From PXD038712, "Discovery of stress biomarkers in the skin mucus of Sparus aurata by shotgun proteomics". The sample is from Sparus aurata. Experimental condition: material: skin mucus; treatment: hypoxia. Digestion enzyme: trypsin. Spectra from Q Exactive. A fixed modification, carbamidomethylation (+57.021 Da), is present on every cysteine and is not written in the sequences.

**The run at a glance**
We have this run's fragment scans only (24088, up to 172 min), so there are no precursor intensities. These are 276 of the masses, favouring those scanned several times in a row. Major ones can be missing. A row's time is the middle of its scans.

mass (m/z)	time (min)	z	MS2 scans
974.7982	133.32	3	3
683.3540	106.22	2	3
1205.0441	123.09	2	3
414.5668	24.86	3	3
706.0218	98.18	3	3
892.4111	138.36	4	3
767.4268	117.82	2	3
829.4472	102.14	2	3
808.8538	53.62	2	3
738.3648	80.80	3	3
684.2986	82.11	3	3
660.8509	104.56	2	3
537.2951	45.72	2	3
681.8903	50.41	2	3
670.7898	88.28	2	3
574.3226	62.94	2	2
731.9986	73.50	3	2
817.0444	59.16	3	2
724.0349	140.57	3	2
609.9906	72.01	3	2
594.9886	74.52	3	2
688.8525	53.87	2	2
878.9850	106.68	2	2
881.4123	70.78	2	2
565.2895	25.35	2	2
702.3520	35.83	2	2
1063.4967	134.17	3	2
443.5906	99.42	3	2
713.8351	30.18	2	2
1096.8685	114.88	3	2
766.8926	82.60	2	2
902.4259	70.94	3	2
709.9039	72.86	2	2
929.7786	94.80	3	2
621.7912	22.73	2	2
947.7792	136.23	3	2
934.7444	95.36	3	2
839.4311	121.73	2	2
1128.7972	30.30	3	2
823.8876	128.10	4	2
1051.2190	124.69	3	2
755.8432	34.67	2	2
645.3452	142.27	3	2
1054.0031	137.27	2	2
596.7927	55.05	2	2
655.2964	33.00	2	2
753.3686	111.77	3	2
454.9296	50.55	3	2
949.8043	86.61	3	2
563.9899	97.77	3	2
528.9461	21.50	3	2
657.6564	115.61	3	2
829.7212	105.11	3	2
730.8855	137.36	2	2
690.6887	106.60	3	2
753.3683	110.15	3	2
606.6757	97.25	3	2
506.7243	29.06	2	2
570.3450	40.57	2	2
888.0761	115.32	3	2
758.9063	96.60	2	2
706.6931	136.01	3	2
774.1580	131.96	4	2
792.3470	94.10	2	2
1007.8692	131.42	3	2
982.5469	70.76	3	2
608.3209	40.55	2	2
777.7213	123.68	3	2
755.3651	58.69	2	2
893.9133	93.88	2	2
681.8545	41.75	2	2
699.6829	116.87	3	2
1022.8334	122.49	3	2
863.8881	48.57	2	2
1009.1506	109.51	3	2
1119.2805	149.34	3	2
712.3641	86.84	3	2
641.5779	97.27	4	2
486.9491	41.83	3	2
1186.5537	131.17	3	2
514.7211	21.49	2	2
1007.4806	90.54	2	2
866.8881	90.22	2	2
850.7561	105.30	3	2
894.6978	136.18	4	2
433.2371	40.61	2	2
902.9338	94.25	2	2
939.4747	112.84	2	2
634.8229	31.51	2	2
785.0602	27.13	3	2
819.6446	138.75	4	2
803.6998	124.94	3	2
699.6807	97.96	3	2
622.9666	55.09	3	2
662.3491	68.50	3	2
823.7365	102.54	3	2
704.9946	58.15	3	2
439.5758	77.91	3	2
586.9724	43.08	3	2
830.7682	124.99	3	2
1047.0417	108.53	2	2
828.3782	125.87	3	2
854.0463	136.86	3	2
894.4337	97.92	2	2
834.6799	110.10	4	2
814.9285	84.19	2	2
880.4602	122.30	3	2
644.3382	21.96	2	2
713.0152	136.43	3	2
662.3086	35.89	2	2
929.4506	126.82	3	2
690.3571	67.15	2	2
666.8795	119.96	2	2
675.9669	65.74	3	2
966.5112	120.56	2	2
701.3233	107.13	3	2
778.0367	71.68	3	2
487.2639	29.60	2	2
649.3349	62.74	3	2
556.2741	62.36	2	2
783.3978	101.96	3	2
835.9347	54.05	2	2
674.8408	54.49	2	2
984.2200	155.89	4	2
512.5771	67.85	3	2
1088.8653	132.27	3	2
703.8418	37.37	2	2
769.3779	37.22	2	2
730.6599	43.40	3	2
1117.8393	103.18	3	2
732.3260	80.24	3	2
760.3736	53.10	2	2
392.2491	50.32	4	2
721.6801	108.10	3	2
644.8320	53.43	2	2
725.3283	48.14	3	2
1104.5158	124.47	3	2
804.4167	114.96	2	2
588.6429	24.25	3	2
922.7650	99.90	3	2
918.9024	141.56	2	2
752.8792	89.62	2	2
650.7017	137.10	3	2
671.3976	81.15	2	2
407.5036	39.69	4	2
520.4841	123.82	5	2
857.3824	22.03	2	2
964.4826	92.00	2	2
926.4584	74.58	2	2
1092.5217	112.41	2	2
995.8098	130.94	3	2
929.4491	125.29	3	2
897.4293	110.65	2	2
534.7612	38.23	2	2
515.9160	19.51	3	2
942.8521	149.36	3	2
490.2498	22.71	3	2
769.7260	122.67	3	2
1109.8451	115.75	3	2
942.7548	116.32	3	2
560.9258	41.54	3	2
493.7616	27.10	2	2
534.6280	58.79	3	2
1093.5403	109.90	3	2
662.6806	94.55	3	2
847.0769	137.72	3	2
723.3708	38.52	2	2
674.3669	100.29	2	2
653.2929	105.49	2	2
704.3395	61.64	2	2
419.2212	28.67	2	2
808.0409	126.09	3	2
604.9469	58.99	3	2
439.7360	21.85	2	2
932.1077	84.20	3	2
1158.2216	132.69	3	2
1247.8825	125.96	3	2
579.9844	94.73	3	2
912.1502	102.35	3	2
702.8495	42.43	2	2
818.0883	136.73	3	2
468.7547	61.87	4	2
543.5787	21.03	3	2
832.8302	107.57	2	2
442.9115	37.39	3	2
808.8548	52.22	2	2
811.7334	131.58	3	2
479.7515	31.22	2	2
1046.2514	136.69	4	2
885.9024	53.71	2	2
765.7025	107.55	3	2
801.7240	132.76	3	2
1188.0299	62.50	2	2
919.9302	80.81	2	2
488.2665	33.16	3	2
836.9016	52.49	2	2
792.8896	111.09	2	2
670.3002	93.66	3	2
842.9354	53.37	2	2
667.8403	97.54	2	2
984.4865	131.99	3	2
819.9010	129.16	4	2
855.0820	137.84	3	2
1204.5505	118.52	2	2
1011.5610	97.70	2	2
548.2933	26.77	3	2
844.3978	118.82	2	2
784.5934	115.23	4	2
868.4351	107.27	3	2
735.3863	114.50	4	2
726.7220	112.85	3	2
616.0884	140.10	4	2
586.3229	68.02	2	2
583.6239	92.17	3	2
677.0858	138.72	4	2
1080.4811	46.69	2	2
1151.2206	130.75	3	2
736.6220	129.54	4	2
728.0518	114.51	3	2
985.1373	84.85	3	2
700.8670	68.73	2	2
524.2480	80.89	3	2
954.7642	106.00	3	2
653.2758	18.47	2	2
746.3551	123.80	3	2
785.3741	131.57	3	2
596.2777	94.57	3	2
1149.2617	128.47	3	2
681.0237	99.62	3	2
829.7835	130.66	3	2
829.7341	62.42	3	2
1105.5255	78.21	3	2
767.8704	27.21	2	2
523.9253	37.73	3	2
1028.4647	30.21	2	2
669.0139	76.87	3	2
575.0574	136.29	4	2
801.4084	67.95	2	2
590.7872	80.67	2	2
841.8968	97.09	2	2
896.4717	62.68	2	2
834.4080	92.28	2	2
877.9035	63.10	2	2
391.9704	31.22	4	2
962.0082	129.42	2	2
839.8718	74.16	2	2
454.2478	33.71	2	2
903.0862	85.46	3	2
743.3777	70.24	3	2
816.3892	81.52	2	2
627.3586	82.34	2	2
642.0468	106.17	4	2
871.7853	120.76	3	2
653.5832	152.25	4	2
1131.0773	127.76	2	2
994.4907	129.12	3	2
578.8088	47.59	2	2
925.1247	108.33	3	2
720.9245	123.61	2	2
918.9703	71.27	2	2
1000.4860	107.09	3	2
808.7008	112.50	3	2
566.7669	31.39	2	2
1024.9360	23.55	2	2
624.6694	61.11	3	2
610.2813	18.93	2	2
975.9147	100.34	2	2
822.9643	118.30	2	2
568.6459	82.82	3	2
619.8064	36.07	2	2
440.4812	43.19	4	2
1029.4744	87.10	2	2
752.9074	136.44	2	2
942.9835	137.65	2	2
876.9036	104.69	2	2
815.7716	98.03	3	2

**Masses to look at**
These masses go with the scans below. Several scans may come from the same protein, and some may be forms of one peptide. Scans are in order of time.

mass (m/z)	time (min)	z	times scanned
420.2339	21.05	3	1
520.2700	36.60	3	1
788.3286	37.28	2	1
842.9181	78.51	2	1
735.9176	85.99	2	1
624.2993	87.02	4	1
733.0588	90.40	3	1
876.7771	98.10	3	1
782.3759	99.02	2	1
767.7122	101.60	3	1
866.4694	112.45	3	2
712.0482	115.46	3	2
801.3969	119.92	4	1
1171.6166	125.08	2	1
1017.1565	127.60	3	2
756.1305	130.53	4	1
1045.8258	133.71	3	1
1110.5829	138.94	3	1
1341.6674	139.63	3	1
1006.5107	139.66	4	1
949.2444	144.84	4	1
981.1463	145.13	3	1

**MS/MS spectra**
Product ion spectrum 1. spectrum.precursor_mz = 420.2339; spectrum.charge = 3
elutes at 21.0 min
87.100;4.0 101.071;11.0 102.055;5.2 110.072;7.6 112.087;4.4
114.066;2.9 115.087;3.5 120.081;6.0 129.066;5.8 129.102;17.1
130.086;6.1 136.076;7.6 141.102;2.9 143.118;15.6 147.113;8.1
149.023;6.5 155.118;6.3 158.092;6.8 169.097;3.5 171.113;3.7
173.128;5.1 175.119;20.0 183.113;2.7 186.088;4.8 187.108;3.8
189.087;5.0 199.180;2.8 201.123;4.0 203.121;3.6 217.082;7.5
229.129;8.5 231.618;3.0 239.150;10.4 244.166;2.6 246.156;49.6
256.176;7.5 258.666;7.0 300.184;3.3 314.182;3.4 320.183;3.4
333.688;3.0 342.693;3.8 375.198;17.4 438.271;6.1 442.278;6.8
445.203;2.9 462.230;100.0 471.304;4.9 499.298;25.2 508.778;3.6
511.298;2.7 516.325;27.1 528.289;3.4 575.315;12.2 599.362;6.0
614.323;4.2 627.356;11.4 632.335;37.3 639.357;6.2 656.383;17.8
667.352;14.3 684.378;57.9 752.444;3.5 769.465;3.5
Match: VRVSGQGLSEAR, probability 99%
From: Filamin A (flna, A0A671TL89)
Peak labels: Q immonium 101.071, E immonium 102.055, R-NH3 immonium 112.087, b(2)-NH3(2+) 120.081, int(GL-CO) 143.118, y(1)-NH3 158.092, int(VS-H2O) 169.097, int(GL) 171.113, int(LS-CO) 173.128, y(1) 175.119, int(LS-H2O) 183.113, int(GQ) 186.088, int(VS) 187.108, int(SE-CO) 189.087, int(LS) 201.123, int(SE) 217.082, y(2)-NH3 229.129, y(4)(2+) 231.618, b(2)-NH3 239.150, y(2) 246.156, b(2) 256.176, b(6)(2+) 314.182, b(7)-H2O(2+) 333.688, b(7)(2+) 342.693, y(3) 375.198, b(4) 442.278, y(4)-NH3 445.203, y(4) 462.230, a(5) 471.304, b(5) 499.298, y(5) 575.315, a(6) 599.362, y(6)-H2O 614.323, b(6) 627.356, y(6) 632.335, a(7) 656.383, b(7)-NH3 667.352, b(7) 684.378

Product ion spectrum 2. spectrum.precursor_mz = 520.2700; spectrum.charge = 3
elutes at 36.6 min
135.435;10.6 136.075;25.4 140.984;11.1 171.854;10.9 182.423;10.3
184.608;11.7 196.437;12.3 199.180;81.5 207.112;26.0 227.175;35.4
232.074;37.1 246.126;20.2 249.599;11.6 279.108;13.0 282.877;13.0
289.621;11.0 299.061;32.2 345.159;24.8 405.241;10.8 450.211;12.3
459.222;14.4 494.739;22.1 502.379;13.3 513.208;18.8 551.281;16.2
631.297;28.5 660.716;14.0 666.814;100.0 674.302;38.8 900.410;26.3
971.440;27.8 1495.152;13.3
Match: LLACIASRPGQCGR, probability 90%
From: 40S ribosomal protein S8 (RPS8, A0A671WHK1)
Peak labels: a(2) 199.180, b(2) 227.175, int(AC) 232.074, int(LAC) 345.159, y(8)-H2O(2+) 450.211, y(8)(2+) 459.222, y(9)(2+) 494.739, y(10)(2+) 551.281, y(11)(2+) 631.297, y(12)(2+) 666.814, y(6) 674.302, y(8)-NH3 900.410, y(9)-NH3 971.440

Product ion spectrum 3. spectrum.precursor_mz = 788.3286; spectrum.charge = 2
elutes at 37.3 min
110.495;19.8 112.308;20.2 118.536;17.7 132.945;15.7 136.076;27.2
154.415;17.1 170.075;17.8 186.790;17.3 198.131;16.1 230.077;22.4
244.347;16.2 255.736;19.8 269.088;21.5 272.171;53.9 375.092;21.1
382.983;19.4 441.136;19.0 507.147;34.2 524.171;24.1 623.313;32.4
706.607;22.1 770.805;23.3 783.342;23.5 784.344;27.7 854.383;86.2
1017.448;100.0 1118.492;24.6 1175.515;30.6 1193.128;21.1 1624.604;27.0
Match: DNGNGTYACSYTPR, probability 99%
From: Filamin A (flna, A0A671TL89)
Peak labels: Y immonium 136.076, b(2) 230.077, b(3)-H2O 269.088, y(2) 272.171, b(5)-NH3 441.136, y(5) 623.313, y(6) 783.342, y(7) 854.383, y(8) 1017.448, y(9) 1118.492, y(10) 1175.515

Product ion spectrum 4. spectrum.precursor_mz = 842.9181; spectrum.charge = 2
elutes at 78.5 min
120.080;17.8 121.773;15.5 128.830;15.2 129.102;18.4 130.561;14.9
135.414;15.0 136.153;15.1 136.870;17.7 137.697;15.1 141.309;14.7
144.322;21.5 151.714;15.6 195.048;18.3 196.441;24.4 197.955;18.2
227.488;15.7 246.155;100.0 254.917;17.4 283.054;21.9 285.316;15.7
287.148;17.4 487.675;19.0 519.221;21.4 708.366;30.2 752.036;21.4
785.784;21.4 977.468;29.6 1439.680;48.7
Match: GVFREATTDFTVDAR, probability 60%
From: Filamin A (flna, A0A671TL89), if the peptide is right
Peak labels: F immonium 120.080, a(2) 129.102, y(2) 246.155, y(6) 708.366, b(9) 977.468, b(13) 1439.680

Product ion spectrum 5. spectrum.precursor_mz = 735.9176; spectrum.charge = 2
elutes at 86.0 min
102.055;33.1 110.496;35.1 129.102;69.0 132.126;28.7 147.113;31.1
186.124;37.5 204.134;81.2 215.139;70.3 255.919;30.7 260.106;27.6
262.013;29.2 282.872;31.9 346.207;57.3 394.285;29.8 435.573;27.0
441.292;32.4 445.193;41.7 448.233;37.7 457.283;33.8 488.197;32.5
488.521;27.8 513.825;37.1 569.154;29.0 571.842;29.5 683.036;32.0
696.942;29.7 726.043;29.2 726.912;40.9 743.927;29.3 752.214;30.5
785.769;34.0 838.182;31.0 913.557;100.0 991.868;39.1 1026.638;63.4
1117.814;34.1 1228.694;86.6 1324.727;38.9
Match: ELSDIAQRIVAAGK, probability 90%
From: Fructose-bisphosphate aldolase (ALDOA, A0A671VEZ0)
Peak labels: a(1) 102.055, y(1)-H2O 129.102, y(1) 147.113, y(2)-H2O 186.124, y(2) 204.134, a(2) 215.139, y(4) 346.207, b(4) 445.193, b(8)-H2O(2+) 448.233, y(9)(2+) 457.283, y(10)(2+) 513.825, precursor-H2O(2+) 726.912, y(9) 913.557, y(10) 1026.638, y(12) 1228.694, b(13) 1324.727

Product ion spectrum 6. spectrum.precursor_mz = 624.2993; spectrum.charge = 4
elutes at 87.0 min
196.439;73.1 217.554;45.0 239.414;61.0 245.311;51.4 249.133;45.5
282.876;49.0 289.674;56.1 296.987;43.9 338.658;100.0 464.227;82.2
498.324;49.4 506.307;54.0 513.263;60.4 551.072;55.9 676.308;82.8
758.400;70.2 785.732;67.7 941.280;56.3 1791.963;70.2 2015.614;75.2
Match: ANIRDNHDGTYLVSYVPDMTGR, probability 60%
From: Filamin A (flna, A0A671TL89), if the peptide is right
Peak labels: y(6)(2+) 338.658, y(4) 464.227, y(6) 676.308

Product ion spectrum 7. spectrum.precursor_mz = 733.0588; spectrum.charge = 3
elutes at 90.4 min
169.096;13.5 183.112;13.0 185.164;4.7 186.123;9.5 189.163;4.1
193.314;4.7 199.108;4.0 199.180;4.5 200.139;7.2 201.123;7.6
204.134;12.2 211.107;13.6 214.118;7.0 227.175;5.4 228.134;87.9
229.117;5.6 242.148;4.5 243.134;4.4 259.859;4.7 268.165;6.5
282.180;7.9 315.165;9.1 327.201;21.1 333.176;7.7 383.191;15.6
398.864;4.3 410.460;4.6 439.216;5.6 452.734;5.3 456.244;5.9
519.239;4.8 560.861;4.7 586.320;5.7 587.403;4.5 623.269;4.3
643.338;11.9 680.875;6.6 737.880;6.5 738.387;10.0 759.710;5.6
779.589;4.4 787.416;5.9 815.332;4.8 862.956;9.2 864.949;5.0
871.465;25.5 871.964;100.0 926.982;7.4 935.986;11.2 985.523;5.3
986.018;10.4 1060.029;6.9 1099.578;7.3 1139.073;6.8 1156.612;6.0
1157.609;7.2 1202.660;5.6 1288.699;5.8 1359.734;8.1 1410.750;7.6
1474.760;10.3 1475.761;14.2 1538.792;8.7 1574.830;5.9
Match: LNVEPAVDASGVRVFGPGVEGK, probability 99%
From: Filamin A (flna, A0A671TL89)
Peak labels: int(PA) 169.096, y(2)-H2O 186.123, a(2) 200.139, int(VE-CO) 201.123, y(2) 204.134, b(2)-NH3 211.107, int(NV) 214.118, b(2) 228.134, int(VE) 229.117, int(PAV) 268.165, y(3)-H2O 315.165, b(3) 327.201, y(3) 333.176, int(PAVD) 383.191, b(4)-NH3 439.216, b(4) 456.244, y(6) 586.320, y(7) 643.338, y(15)(2+) 737.880, y(15)(2+) 13C 738.387, y(16)(2+) 787.416, y(18)-NH3(2+) 862.956, y(18)(2+) 871.465, y(19)-H2O(2+) 926.982, y(19)(2+) 935.986, y(20)(2+) 985.523, y(20)(2+) 13C 986.018, y(13) 1288.699, y(14) 1359.734, y(15) 1474.760, y(15) 13C 1475.761

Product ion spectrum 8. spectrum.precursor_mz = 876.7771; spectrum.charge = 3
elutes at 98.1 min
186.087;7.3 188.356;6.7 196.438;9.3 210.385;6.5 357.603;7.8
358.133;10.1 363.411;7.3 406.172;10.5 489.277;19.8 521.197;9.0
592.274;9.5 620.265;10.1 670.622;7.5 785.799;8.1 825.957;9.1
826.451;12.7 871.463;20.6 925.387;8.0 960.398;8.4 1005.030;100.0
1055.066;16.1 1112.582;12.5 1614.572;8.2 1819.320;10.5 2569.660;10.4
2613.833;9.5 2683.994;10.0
Match: YGGQDVPNFPARLNVEPAVDASGVR, probability 90%
From: Filamin A (flna, A0A671TL89)
Peak labels: int(GQ) 186.087, int(GGQD) 358.133, b(4) 406.172, y(5) 489.277, b(5) 521.197, a(6) 592.274, b(6) 620.265, y(9) 871.463, y(19)(2+) 1005.030

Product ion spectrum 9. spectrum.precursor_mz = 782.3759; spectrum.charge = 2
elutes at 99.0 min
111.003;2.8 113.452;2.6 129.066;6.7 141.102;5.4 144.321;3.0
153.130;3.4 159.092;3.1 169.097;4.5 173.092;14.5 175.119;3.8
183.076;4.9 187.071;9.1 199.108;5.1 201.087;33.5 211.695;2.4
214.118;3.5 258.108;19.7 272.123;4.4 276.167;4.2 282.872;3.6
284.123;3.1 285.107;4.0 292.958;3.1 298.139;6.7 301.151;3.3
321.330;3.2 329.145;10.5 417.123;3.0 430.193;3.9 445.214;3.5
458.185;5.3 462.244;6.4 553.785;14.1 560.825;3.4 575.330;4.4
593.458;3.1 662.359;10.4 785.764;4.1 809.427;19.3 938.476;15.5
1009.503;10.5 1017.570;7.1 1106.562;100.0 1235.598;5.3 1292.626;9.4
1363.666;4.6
Match: AEAGEPAEFSIWTR, probability 99%
From: Filamin A (flna, A0A671TL89)
Peak labels: int(AG) 129.066, int(PA-CO) 141.102, W immonium 159.092, int(PA) 169.097, a(2) 173.092, y(1) 175.119, b(2)-H2O 183.076, int(GE) 187.071, b(2) 201.087, int(EAG) 258.108, b(3) 272.123, y(2) 276.167, int(GEP) 284.123, int(EPA) 298.139, a(4) 301.151, b(4) 329.145, a(5) 430.193, y(3)-NH3 445.214, b(5) 458.185, y(3) 462.244, y(9)(2+) 553.785, y(4) 575.330, y(5) 662.359, y(6) 809.427, y(7) 938.476, y(8) 1009.503, y(9) 1106.562, y(10) 1235.598, y(11) 1292.626, y(12) 1363.666

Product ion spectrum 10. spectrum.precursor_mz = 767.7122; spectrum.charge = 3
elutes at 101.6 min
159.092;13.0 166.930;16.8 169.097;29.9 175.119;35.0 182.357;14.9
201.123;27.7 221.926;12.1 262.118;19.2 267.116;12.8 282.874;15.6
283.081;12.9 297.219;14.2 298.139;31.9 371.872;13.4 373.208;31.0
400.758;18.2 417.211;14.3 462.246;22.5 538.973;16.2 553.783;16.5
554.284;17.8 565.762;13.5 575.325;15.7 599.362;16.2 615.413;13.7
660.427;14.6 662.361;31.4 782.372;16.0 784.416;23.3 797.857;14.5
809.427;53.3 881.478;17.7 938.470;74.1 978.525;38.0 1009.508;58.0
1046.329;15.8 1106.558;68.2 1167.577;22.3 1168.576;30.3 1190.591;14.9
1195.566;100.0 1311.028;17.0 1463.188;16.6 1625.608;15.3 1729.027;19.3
Compared with scan 9, the neutral mass is about 737.38 Da heavier. Shared peaks include scan 9's y(1), y(3), y(4), y(5), y(9) and y(9)(2+). Shifted by that mass: that scan's b(2) to 938.470 (b(10) here), b(3) to 1009.508 (b(11) here), b(5) to 1195.566 (b(13) here).
Match: AGGPGLERAEAGEPAEFSIWTR, probability 90%
From: Filamin A (flna, A0A671TL89)
Peak labels: W immonium 159.092, int(PA) 169.097, y(1) 175.119, int(SI) 201.123, int(EPA) 298.139, y(3) 462.246, y(9)(2+) 553.783, y(9)(2+) 13C 554.284, y(4) 575.325, y(5) 662.361, y(14)(2+) 782.372, b(9) 809.427, b(10) 938.470, b(11) 1009.508, y(9) 1106.558, a(13) 1167.577, a(13) 13C 1168.576, b(13) 1195.566

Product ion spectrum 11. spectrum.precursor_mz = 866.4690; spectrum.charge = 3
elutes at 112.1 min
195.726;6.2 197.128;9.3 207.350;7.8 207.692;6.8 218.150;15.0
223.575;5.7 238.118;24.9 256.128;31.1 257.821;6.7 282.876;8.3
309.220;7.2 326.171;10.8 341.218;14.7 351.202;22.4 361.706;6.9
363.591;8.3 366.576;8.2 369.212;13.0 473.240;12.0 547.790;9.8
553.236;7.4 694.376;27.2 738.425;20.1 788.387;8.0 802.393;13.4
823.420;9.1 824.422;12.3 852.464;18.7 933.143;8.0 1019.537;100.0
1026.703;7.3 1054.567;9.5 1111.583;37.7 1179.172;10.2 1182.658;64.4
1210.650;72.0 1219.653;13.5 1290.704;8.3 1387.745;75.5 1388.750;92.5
Match: VRASGPGLNTTGVPASLPVEFTIDAK, probability 90%
From: Filamin A (flna, A0A671TL89)
Peak labels: int(VP) 197.128, y(2) 218.150, int(PAS-H2O) 238.118, int(PAS) 256.128, int(PVE) 326.171, int(PASL) 369.212, int(PVEF) 473.240, y(6) 694.376, b(8) 738.425, y(7) 823.420, b(9) 852.464, y(9) 1019.537, b(11) 1054.567, b(12) 1111.583, a(13) 1182.658, b(13) 1210.650, y(11) 1219.653, y(12) 1290.704, y(13) 1387.745, y(13) 13C 1388.750

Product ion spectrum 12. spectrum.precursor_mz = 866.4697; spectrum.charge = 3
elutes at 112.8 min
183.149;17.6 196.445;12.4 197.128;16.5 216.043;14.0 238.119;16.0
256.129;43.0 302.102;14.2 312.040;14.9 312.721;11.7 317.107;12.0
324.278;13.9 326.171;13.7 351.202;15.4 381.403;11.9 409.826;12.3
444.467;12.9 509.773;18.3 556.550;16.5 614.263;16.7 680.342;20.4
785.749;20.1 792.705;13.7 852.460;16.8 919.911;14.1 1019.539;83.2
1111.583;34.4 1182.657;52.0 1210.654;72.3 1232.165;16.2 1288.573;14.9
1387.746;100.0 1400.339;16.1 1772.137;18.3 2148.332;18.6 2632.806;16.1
Same precursor as scan 11. Recurring here: that scan's b(9), b(12), b(13), y(9) and y(13).
Match: VRASGPGLNTTGVPASLPVEFTIDAK, probability 60%
From: Filamin A (flna, A0A671TL89), if the peptide is right
Peak labels: int(PAS-H2O) 238.119, int(PAS) 256.129, int(PVE) 326.171, b(9) 852.460, y(9) 1019.539, b(12) 1111.583, a(13) 1182.657, b(13) 1210.654, y(13) 1387.746

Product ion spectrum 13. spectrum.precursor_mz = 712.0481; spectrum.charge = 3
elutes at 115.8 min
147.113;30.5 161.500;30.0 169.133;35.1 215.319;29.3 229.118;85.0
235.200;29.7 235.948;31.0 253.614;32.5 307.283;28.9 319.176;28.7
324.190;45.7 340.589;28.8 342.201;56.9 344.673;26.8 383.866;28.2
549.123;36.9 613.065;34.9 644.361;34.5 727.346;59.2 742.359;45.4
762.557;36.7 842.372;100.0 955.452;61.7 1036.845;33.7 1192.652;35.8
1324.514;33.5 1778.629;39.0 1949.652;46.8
Match: no reliable match

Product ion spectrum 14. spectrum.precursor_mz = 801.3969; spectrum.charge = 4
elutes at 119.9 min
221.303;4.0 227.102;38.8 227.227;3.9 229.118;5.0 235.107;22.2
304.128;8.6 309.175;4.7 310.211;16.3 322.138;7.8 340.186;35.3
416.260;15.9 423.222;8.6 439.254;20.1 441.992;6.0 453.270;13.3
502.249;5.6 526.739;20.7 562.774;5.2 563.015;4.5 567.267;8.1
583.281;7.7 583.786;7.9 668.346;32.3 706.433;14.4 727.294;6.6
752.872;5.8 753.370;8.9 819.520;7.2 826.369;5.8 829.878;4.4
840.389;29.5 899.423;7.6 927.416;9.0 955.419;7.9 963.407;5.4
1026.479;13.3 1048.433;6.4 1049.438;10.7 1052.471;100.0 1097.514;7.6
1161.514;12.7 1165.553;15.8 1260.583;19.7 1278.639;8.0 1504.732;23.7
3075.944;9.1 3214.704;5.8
Match: YASICQMHGIVPIVEPEILPDGDHDLQR, probability 90%
From: Fructose-bisphosphate aldolase (ALDOA, A0A671VEZ0)
Peak labels: int(EP) 227.102, int(VE) 229.118, b(2) 235.107, b(3)-H2O 304.128, int(IVP) 310.211, b(3) 322.138, int(PEI) 340.186, y(3) 416.260, int(PIVE) 439.254, int(PEIL) 453.270, y(13)(3+) 502.249, y(9)(2+) 526.739, y(10)(2+) 583.281, y(10)(2+) 13C 583.786, y(5) 668.346, y(13)(2+) 752.872, y(13)(2+) 13C 753.370, y(7) 840.389, y(8) 955.419, b(9) 1048.433, y(9) 1052.471, b(10) 1161.514, y(10) 1165.553, b(11) 1260.583, y(11) 1278.639, y(13) 1504.732

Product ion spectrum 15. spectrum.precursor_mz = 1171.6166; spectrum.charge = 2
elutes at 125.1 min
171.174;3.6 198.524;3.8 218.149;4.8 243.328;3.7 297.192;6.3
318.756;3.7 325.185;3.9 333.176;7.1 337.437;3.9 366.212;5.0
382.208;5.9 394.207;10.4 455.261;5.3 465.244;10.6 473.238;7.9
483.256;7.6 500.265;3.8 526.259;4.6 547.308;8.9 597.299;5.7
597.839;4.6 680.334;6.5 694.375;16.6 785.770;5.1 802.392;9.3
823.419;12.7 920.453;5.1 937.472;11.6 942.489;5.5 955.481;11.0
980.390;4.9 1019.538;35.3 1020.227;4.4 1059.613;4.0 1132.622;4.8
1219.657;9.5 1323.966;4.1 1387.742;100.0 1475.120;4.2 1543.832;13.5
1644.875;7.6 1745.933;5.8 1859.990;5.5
Against scan 11, this peptide measures about 255.17 Da lighter. The peaks in common include that scan's y(2), y(6), y(7), y(9), y(11) and y(13). Moved by the same mass: that scan's b(8) to 483.256 (b(6) here), b(9) to 597.299 (b(7) here), b(13) to 955.481 (b(11) here).
Match: ASGPGLNTTGVPASLPVEFTIDAK, probability 99%
From: Filamin A (flna, A0A671TL89)
Peak labels: y(2) 218.149, int(GPGL) 325.185, y(3) 333.176, int(PGLN) 382.208, a(6) 455.261, b(6)-H2O 465.244, int(PVEF) 473.238, b(6) 483.256, y(5) 547.308, b(7) 597.299, b(8)-H2O 680.334, y(6) 694.375, y(7) 823.419, b(11)-H2O 937.472, b(11) 955.481, y(9) 1019.538, y(10) 1132.622, y(11) 1219.657, y(13) 1387.742, y(15) 1543.832, y(16) 1644.875, y(17) 1745.933, y(18) 1859.990

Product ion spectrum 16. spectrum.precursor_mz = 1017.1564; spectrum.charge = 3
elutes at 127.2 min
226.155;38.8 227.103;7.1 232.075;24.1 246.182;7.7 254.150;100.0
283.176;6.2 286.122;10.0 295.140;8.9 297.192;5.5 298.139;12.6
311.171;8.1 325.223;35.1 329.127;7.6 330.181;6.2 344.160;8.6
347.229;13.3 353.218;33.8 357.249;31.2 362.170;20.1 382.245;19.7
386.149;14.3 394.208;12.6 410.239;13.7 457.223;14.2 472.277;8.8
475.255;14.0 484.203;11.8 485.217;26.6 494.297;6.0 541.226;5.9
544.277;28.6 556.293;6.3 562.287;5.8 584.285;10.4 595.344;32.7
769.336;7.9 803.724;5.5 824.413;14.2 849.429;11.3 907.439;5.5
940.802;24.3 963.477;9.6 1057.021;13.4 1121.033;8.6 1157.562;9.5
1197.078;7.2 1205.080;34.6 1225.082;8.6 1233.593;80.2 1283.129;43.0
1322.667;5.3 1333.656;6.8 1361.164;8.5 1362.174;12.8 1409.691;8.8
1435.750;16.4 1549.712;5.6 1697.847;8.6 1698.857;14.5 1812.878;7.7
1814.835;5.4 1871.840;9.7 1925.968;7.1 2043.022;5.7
Match: CAPGVVGPAEADIDFDIIRNDNDTFTVK, probability 99%
From: Filamin A (flna, A0A671TL89)
Peak labels: b(2) 232.075, y(2) 246.182, int(PGV) 254.150, int(PAE) 298.139, b(3) 329.127, y(3) 347.229, int(PGVV) 353.218, b(4) 386.149, int(PGVVG) 410.239, a(5) 457.223, int(PAEAD) 484.203, b(5) 485.217, y(4) 494.297, a(6) 556.293, b(6) 584.285, y(5) 595.344, y(7) 824.413, y(14)(2+) 849.429, y(16)(2+) 963.477, y(19)(2+) 1121.033, y(21)(2+) 1205.080, y(22)-NH3(2+) 1225.082, y(22)(2+) 1233.593, y(23)(2+) 1283.129, y(11) 1322.667, y(25)(2+) 1361.164, y(26)(2+) 1409.691, y(12) 1435.750, y(14) 1697.847, y(14) 13C 1698.857, y(15) 1812.878, y(16) 1925.968

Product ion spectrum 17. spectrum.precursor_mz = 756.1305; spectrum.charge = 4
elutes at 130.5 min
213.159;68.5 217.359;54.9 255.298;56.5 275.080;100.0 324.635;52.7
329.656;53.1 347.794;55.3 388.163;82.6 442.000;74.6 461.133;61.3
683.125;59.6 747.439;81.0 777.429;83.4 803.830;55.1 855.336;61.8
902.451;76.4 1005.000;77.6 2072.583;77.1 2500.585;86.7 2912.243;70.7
Match: NCIVLVDSLPYRQWYEAHYATPLGR, probability 60%
From: 40S ribosomal protein S8 (RPS8, A0A671WHK1), if the peptide is right
Peak labels: b(2) 275.080, b(3) 388.163, y(7) 777.429

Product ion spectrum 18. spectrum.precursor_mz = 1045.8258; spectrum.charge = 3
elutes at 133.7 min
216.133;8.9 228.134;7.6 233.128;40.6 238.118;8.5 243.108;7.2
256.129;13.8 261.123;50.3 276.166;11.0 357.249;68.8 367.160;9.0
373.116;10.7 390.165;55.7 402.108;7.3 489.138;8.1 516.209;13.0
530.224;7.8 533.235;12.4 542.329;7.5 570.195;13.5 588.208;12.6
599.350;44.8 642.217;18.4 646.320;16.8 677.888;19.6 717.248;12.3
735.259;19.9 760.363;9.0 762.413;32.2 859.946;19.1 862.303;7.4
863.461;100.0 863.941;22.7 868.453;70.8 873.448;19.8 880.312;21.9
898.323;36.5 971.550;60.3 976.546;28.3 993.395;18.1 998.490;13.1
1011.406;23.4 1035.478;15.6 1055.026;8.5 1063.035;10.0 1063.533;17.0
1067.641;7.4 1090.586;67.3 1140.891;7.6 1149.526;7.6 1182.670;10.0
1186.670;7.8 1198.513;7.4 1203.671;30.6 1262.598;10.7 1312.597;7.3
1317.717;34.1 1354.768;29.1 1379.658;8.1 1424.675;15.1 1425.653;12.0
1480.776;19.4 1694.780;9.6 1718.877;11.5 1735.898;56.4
Match: DGSCSVEYIPYEPGTYNLNITYGGQPIK, probability 99%
From: Filamin A (flna, A0A671TL89)
Peak labels: int(NL) 228.134, int(PY-CO) 233.128, int(PGT-H2O) 238.118, int(GGQ) 243.108, int(PGT) 256.129, int(PY) 261.123, y(3) 357.249, int(PYE) 390.165, b(4)-H2O 402.108, b(5)-H2O 489.138, int(PGTYN) 533.235, y(5) 542.329, b(6)-H2O 588.208, y(6) 599.350, int(PGTYNL) 646.320, b(7)-H2O 717.248, b(7) 735.259, y(7) 762.413, y(16)-NH3(2+) 859.946, y(8) 863.461, y(16)(2+) 868.453, b(8)-H2O 880.312, b(8) 898.323, y(9) 976.546, b(9)-H2O 993.395, b(9) 1011.406, y(19)(2+) 1063.035, y(19)(2+) 13C 1063.533, y(10) 1090.586, y(11) 1203.671, y(12) 1317.717, y(13) 1480.776, y(16)-NH3 1718.877, y(16) 1735.898

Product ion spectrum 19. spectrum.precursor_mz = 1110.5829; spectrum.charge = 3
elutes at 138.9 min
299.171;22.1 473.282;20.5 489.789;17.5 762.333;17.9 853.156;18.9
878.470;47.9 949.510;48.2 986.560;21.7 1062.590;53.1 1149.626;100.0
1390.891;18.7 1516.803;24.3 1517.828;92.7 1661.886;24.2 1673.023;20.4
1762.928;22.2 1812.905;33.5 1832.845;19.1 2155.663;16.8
Match: IANPVDGSTDRQVTITGSPASISLAEYLINAR, probability 90%
From: Poly(rC) binding protein 2 (PCBP2, A0A671YCW4)
Peak labels: b(3) 299.171, y(4) 473.282, y(7) 878.470, y(8) 949.510, y(9) 1062.590, y(10) 1149.626, y(14) 1517.828, y(16) 1661.886, y(17) 1762.928, b(18) 1812.905

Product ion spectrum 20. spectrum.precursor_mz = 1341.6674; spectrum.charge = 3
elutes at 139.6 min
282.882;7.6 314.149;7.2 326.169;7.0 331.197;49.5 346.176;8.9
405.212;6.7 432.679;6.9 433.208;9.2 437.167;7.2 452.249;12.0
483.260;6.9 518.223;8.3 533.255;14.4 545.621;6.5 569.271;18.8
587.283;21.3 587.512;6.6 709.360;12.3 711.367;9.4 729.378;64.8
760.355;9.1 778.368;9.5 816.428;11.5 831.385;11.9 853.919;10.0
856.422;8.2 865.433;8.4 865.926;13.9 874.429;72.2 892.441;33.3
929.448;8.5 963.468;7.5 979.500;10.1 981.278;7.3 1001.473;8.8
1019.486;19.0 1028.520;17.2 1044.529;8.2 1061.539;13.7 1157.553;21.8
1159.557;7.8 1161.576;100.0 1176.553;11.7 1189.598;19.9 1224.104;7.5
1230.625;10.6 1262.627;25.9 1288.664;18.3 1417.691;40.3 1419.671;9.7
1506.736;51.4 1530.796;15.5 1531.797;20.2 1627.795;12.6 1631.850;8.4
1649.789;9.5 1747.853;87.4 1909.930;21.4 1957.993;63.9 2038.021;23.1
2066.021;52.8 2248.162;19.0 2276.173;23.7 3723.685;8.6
Match: FIPRETGPYQVELTYDGVPIPGSPFTPTAYPVSDPSK, probability 90%
From: Filamin A (flna, A0A671TL89)
Peak labels: y(3) 331.197, int(PFT) 346.176, int(SPFT) 433.208, int(TYDG) 437.167, int(PIPGS) 452.249, y(5) 533.255, int(PGSPFT) 587.283, b(12)(2+) 709.360, y(7)-H2O 711.367, y(7) 729.378, b(14)(2+) 816.428, y(17)-H2O(2+) 865.433, y(17)(2+) 874.429, y(8) 892.441, y(9) 963.468, y(19)(2+) 979.500, b(9) 1061.539, y(11) 1161.576, b(10) 1189.598, y(12) 1262.627, b(11) 1288.664, y(14) 1506.736, b(13) 1530.796, b(13) 13C 1531.797, b(14) 1631.850, y(17) 1747.853, b(16) 1909.930, y(19) 1957.993, a(18) 2038.021, b(18) 2066.021, a(20) 2248.162, b(20) 2276.173

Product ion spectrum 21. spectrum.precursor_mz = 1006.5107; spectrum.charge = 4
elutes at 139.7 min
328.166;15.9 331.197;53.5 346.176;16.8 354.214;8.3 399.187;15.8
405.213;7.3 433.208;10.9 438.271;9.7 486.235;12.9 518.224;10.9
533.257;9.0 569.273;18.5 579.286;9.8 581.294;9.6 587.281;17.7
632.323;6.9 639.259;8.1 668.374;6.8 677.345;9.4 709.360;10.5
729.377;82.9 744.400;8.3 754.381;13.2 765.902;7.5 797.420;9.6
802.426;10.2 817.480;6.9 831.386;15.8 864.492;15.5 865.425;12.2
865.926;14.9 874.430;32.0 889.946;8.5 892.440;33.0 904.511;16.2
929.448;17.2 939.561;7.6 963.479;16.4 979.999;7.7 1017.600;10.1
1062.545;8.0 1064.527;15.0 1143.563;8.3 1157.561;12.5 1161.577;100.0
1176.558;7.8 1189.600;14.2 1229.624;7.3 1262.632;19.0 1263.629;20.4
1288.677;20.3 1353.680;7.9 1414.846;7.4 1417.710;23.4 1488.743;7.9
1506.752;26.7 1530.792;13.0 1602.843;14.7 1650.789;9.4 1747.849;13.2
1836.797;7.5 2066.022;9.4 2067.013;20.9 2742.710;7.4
The same neutral mass as scan 20, in a different charge state and at about the same time. Recurring here: that scan's y(7), y(8), y(9), y(11), y(12), y(14), y(17) and y(17)(2+).
Match: FIPRETGPYQVELTYDGVPIPGSPFTPTAYPVSDPSK, probability 99%
From: Filamin A (flna, A0A671TL89)
Peak labels: int(PFT-H2O) 328.166, y(3) 331.197, int(PFT) 346.176, int(PVSD) 399.187, int(SPFT) 433.208, int(PGSPF) 486.235, y(5) 533.257, y(11)(2+) 581.294, int(PGSPFT) 587.281, y(6) 632.323, b(12)(2+) 709.360, y(7) 729.377, b(6) 744.400, b(13)(2+) 765.902, y(17)-H2O(2+) 865.425, y(17)-H2O(2+) 13C 865.926, y(17)(2+) 874.430, y(8) 892.440, y(9) 963.479, y(10) 1064.527, y(11)-H2O 1143.563, y(11) 1161.577, b(10) 1189.600, y(12) 1262.632, y(12) 13C 1263.629, b(11) 1288.677, b(12) 1417.710, y(14)-H2O 1488.743, y(14) 1506.752, b(13) 1530.792, y(16) 1650.789, y(17) 1747.849, b(18) 2066.022, b(18) 13C 2067.013
Another precursor seems to contribute: INPLLPQKPVAGSVPEIDMLSGTITGQLK [z=3] - b(4) 438.271, y(8) 817.480, y(9) 904.511, y(10) 1017.600, b(14) 1414.846, y(15) 1602.843

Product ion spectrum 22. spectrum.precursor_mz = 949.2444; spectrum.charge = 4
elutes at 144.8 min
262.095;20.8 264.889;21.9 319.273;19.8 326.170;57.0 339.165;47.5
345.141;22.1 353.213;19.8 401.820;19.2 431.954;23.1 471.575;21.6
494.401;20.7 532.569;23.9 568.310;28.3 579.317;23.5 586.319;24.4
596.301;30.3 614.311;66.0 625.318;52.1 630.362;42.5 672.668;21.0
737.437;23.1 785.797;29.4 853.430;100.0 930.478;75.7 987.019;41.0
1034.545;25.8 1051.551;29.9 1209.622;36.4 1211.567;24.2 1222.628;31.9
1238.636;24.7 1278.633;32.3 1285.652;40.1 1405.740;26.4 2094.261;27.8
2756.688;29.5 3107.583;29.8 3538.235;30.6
Match: VGSAADIPLDIGELDLNQLTASLTTPSGREEPCLLK, probability 60%
From: Filamin A (flna, A0A671TL89), if the peptide is right
Peak labels: int(DIP) 326.170, int(SAAD) 345.141, a(7) 586.319, b(7)-H2O 596.301, b(7) 614.311, int(PLDIGE) 625.318, y(5) 630.362, y(17)(2+) 930.478, y(18)(2+) 987.019, b(11)-H2O 1034.545, y(11) 1285.652

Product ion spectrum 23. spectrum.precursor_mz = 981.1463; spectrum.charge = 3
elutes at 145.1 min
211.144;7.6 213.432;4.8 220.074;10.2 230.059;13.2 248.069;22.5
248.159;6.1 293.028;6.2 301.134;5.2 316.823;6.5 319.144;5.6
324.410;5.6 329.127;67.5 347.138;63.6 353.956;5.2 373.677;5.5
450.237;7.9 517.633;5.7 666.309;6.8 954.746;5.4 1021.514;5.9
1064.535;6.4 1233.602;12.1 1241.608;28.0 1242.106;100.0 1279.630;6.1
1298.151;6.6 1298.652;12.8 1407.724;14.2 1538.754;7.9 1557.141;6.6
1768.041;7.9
Match: CSVLPLSQNQEFMPFVRELSEAMTK, probability 90%
From: Glycine--tRNA ligase (GARS1, A0A671WEN4)
Peak labels: int(LP) 211.144, a(2) 220.074, b(2)-H2O 230.059, b(2) 248.069, y(2) 248.159, a(3) 319.144, b(3)-H2O 329.127, b(3) 347.138, y(4) 450.237, y(6) 666.309, y(9) 1064.535, y(21)(2+) 1241.608, y(22)(2+) 1298.151, y(22)(2+) 13C 1298.652, y(12) 1407.724, y(13) 1538.754

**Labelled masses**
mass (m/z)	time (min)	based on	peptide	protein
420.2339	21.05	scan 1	VRVSGQGLSEAR	flna
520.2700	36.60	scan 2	LLACIASRPGQCGR	RPS8
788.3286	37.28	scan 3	DNGNGTYACSYTPR	flna
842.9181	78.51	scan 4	GVFREATTDFTVDAR (uncertain)	flna, if the peptide is right
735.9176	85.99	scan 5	ELSDIAQRIVAAGK	ALDOA
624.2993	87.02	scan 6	ANIRDNHDGTYLVSYVPDMTGR (uncertain)	flna, if the peptide is right
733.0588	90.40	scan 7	LNVEPAVDASGVRVFGPGVEGK	flna
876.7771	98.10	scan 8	YGGQDVPNFPARLNVEPAVDASGVR	flna
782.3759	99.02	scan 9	AEAGEPAEFSIWTR	flna
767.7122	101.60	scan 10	AGGPGLERAEAGEPAEFSIWTR	flna
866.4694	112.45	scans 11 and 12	VRASGPGLNTTGVPASLPVEFTIDAK	flna
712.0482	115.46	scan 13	no label	-
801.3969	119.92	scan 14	YASICQMHGIVPIVEPEILPDGDHDLQR	ALDOA
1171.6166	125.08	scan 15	ASGPGLNTTGVPASLPVEFTIDAK	flna
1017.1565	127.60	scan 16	CAPGVVGPAEADIDFDIIRNDNDTFTVK	flna
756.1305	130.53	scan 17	NCIVLVDSLPYRQWYEAHYATPLGR (uncertain)	RPS8, if the peptide is right
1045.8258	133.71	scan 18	DGSCSVEYIPYEPGTYNLNITYGGQPIK	flna
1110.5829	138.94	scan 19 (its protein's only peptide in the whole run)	IANPVDGSTDRQVTITGSPASISLAEYLINAR	PCBP2 (rests on one peptide)
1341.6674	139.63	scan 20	FIPRETGPYQVELTYDGVPIPGSPFTPTAYPVSDPSK	flna
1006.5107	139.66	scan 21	FIPRETGPYQVELTYDGVPIPGSPFTPTAYPVSDPSK	flna
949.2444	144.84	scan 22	VGSAADIPLDIGELDLNQLTASLTTPSGREEPCLLK (uncertain)	flna, if the peptide is right
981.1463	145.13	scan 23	CSVLPLSQNQEFMPFVRELSEAMTK	GARS1

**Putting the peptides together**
- Scans 1, 3, 7, 8, 9, 10, 11, 15, 16, 18, 20 and 21: 11 peptides of Filamin A (flna, A0A671TL89). These scans cover residues 727-740, 812-839, 1035-1071, 1168-1201, 1340-1367, 1480-1505, 1967-1978 and 2160-2181 of its 2561 residues. Scans 4, 6, 12 and 22 may belong here too.
- Scans 5 and 14: 2 peptides of Fructose-bisphosphate aldolase (ALDOA, A0A671VEZ0). These scans cover residues 15-28 and 174-201 of its 364 residues.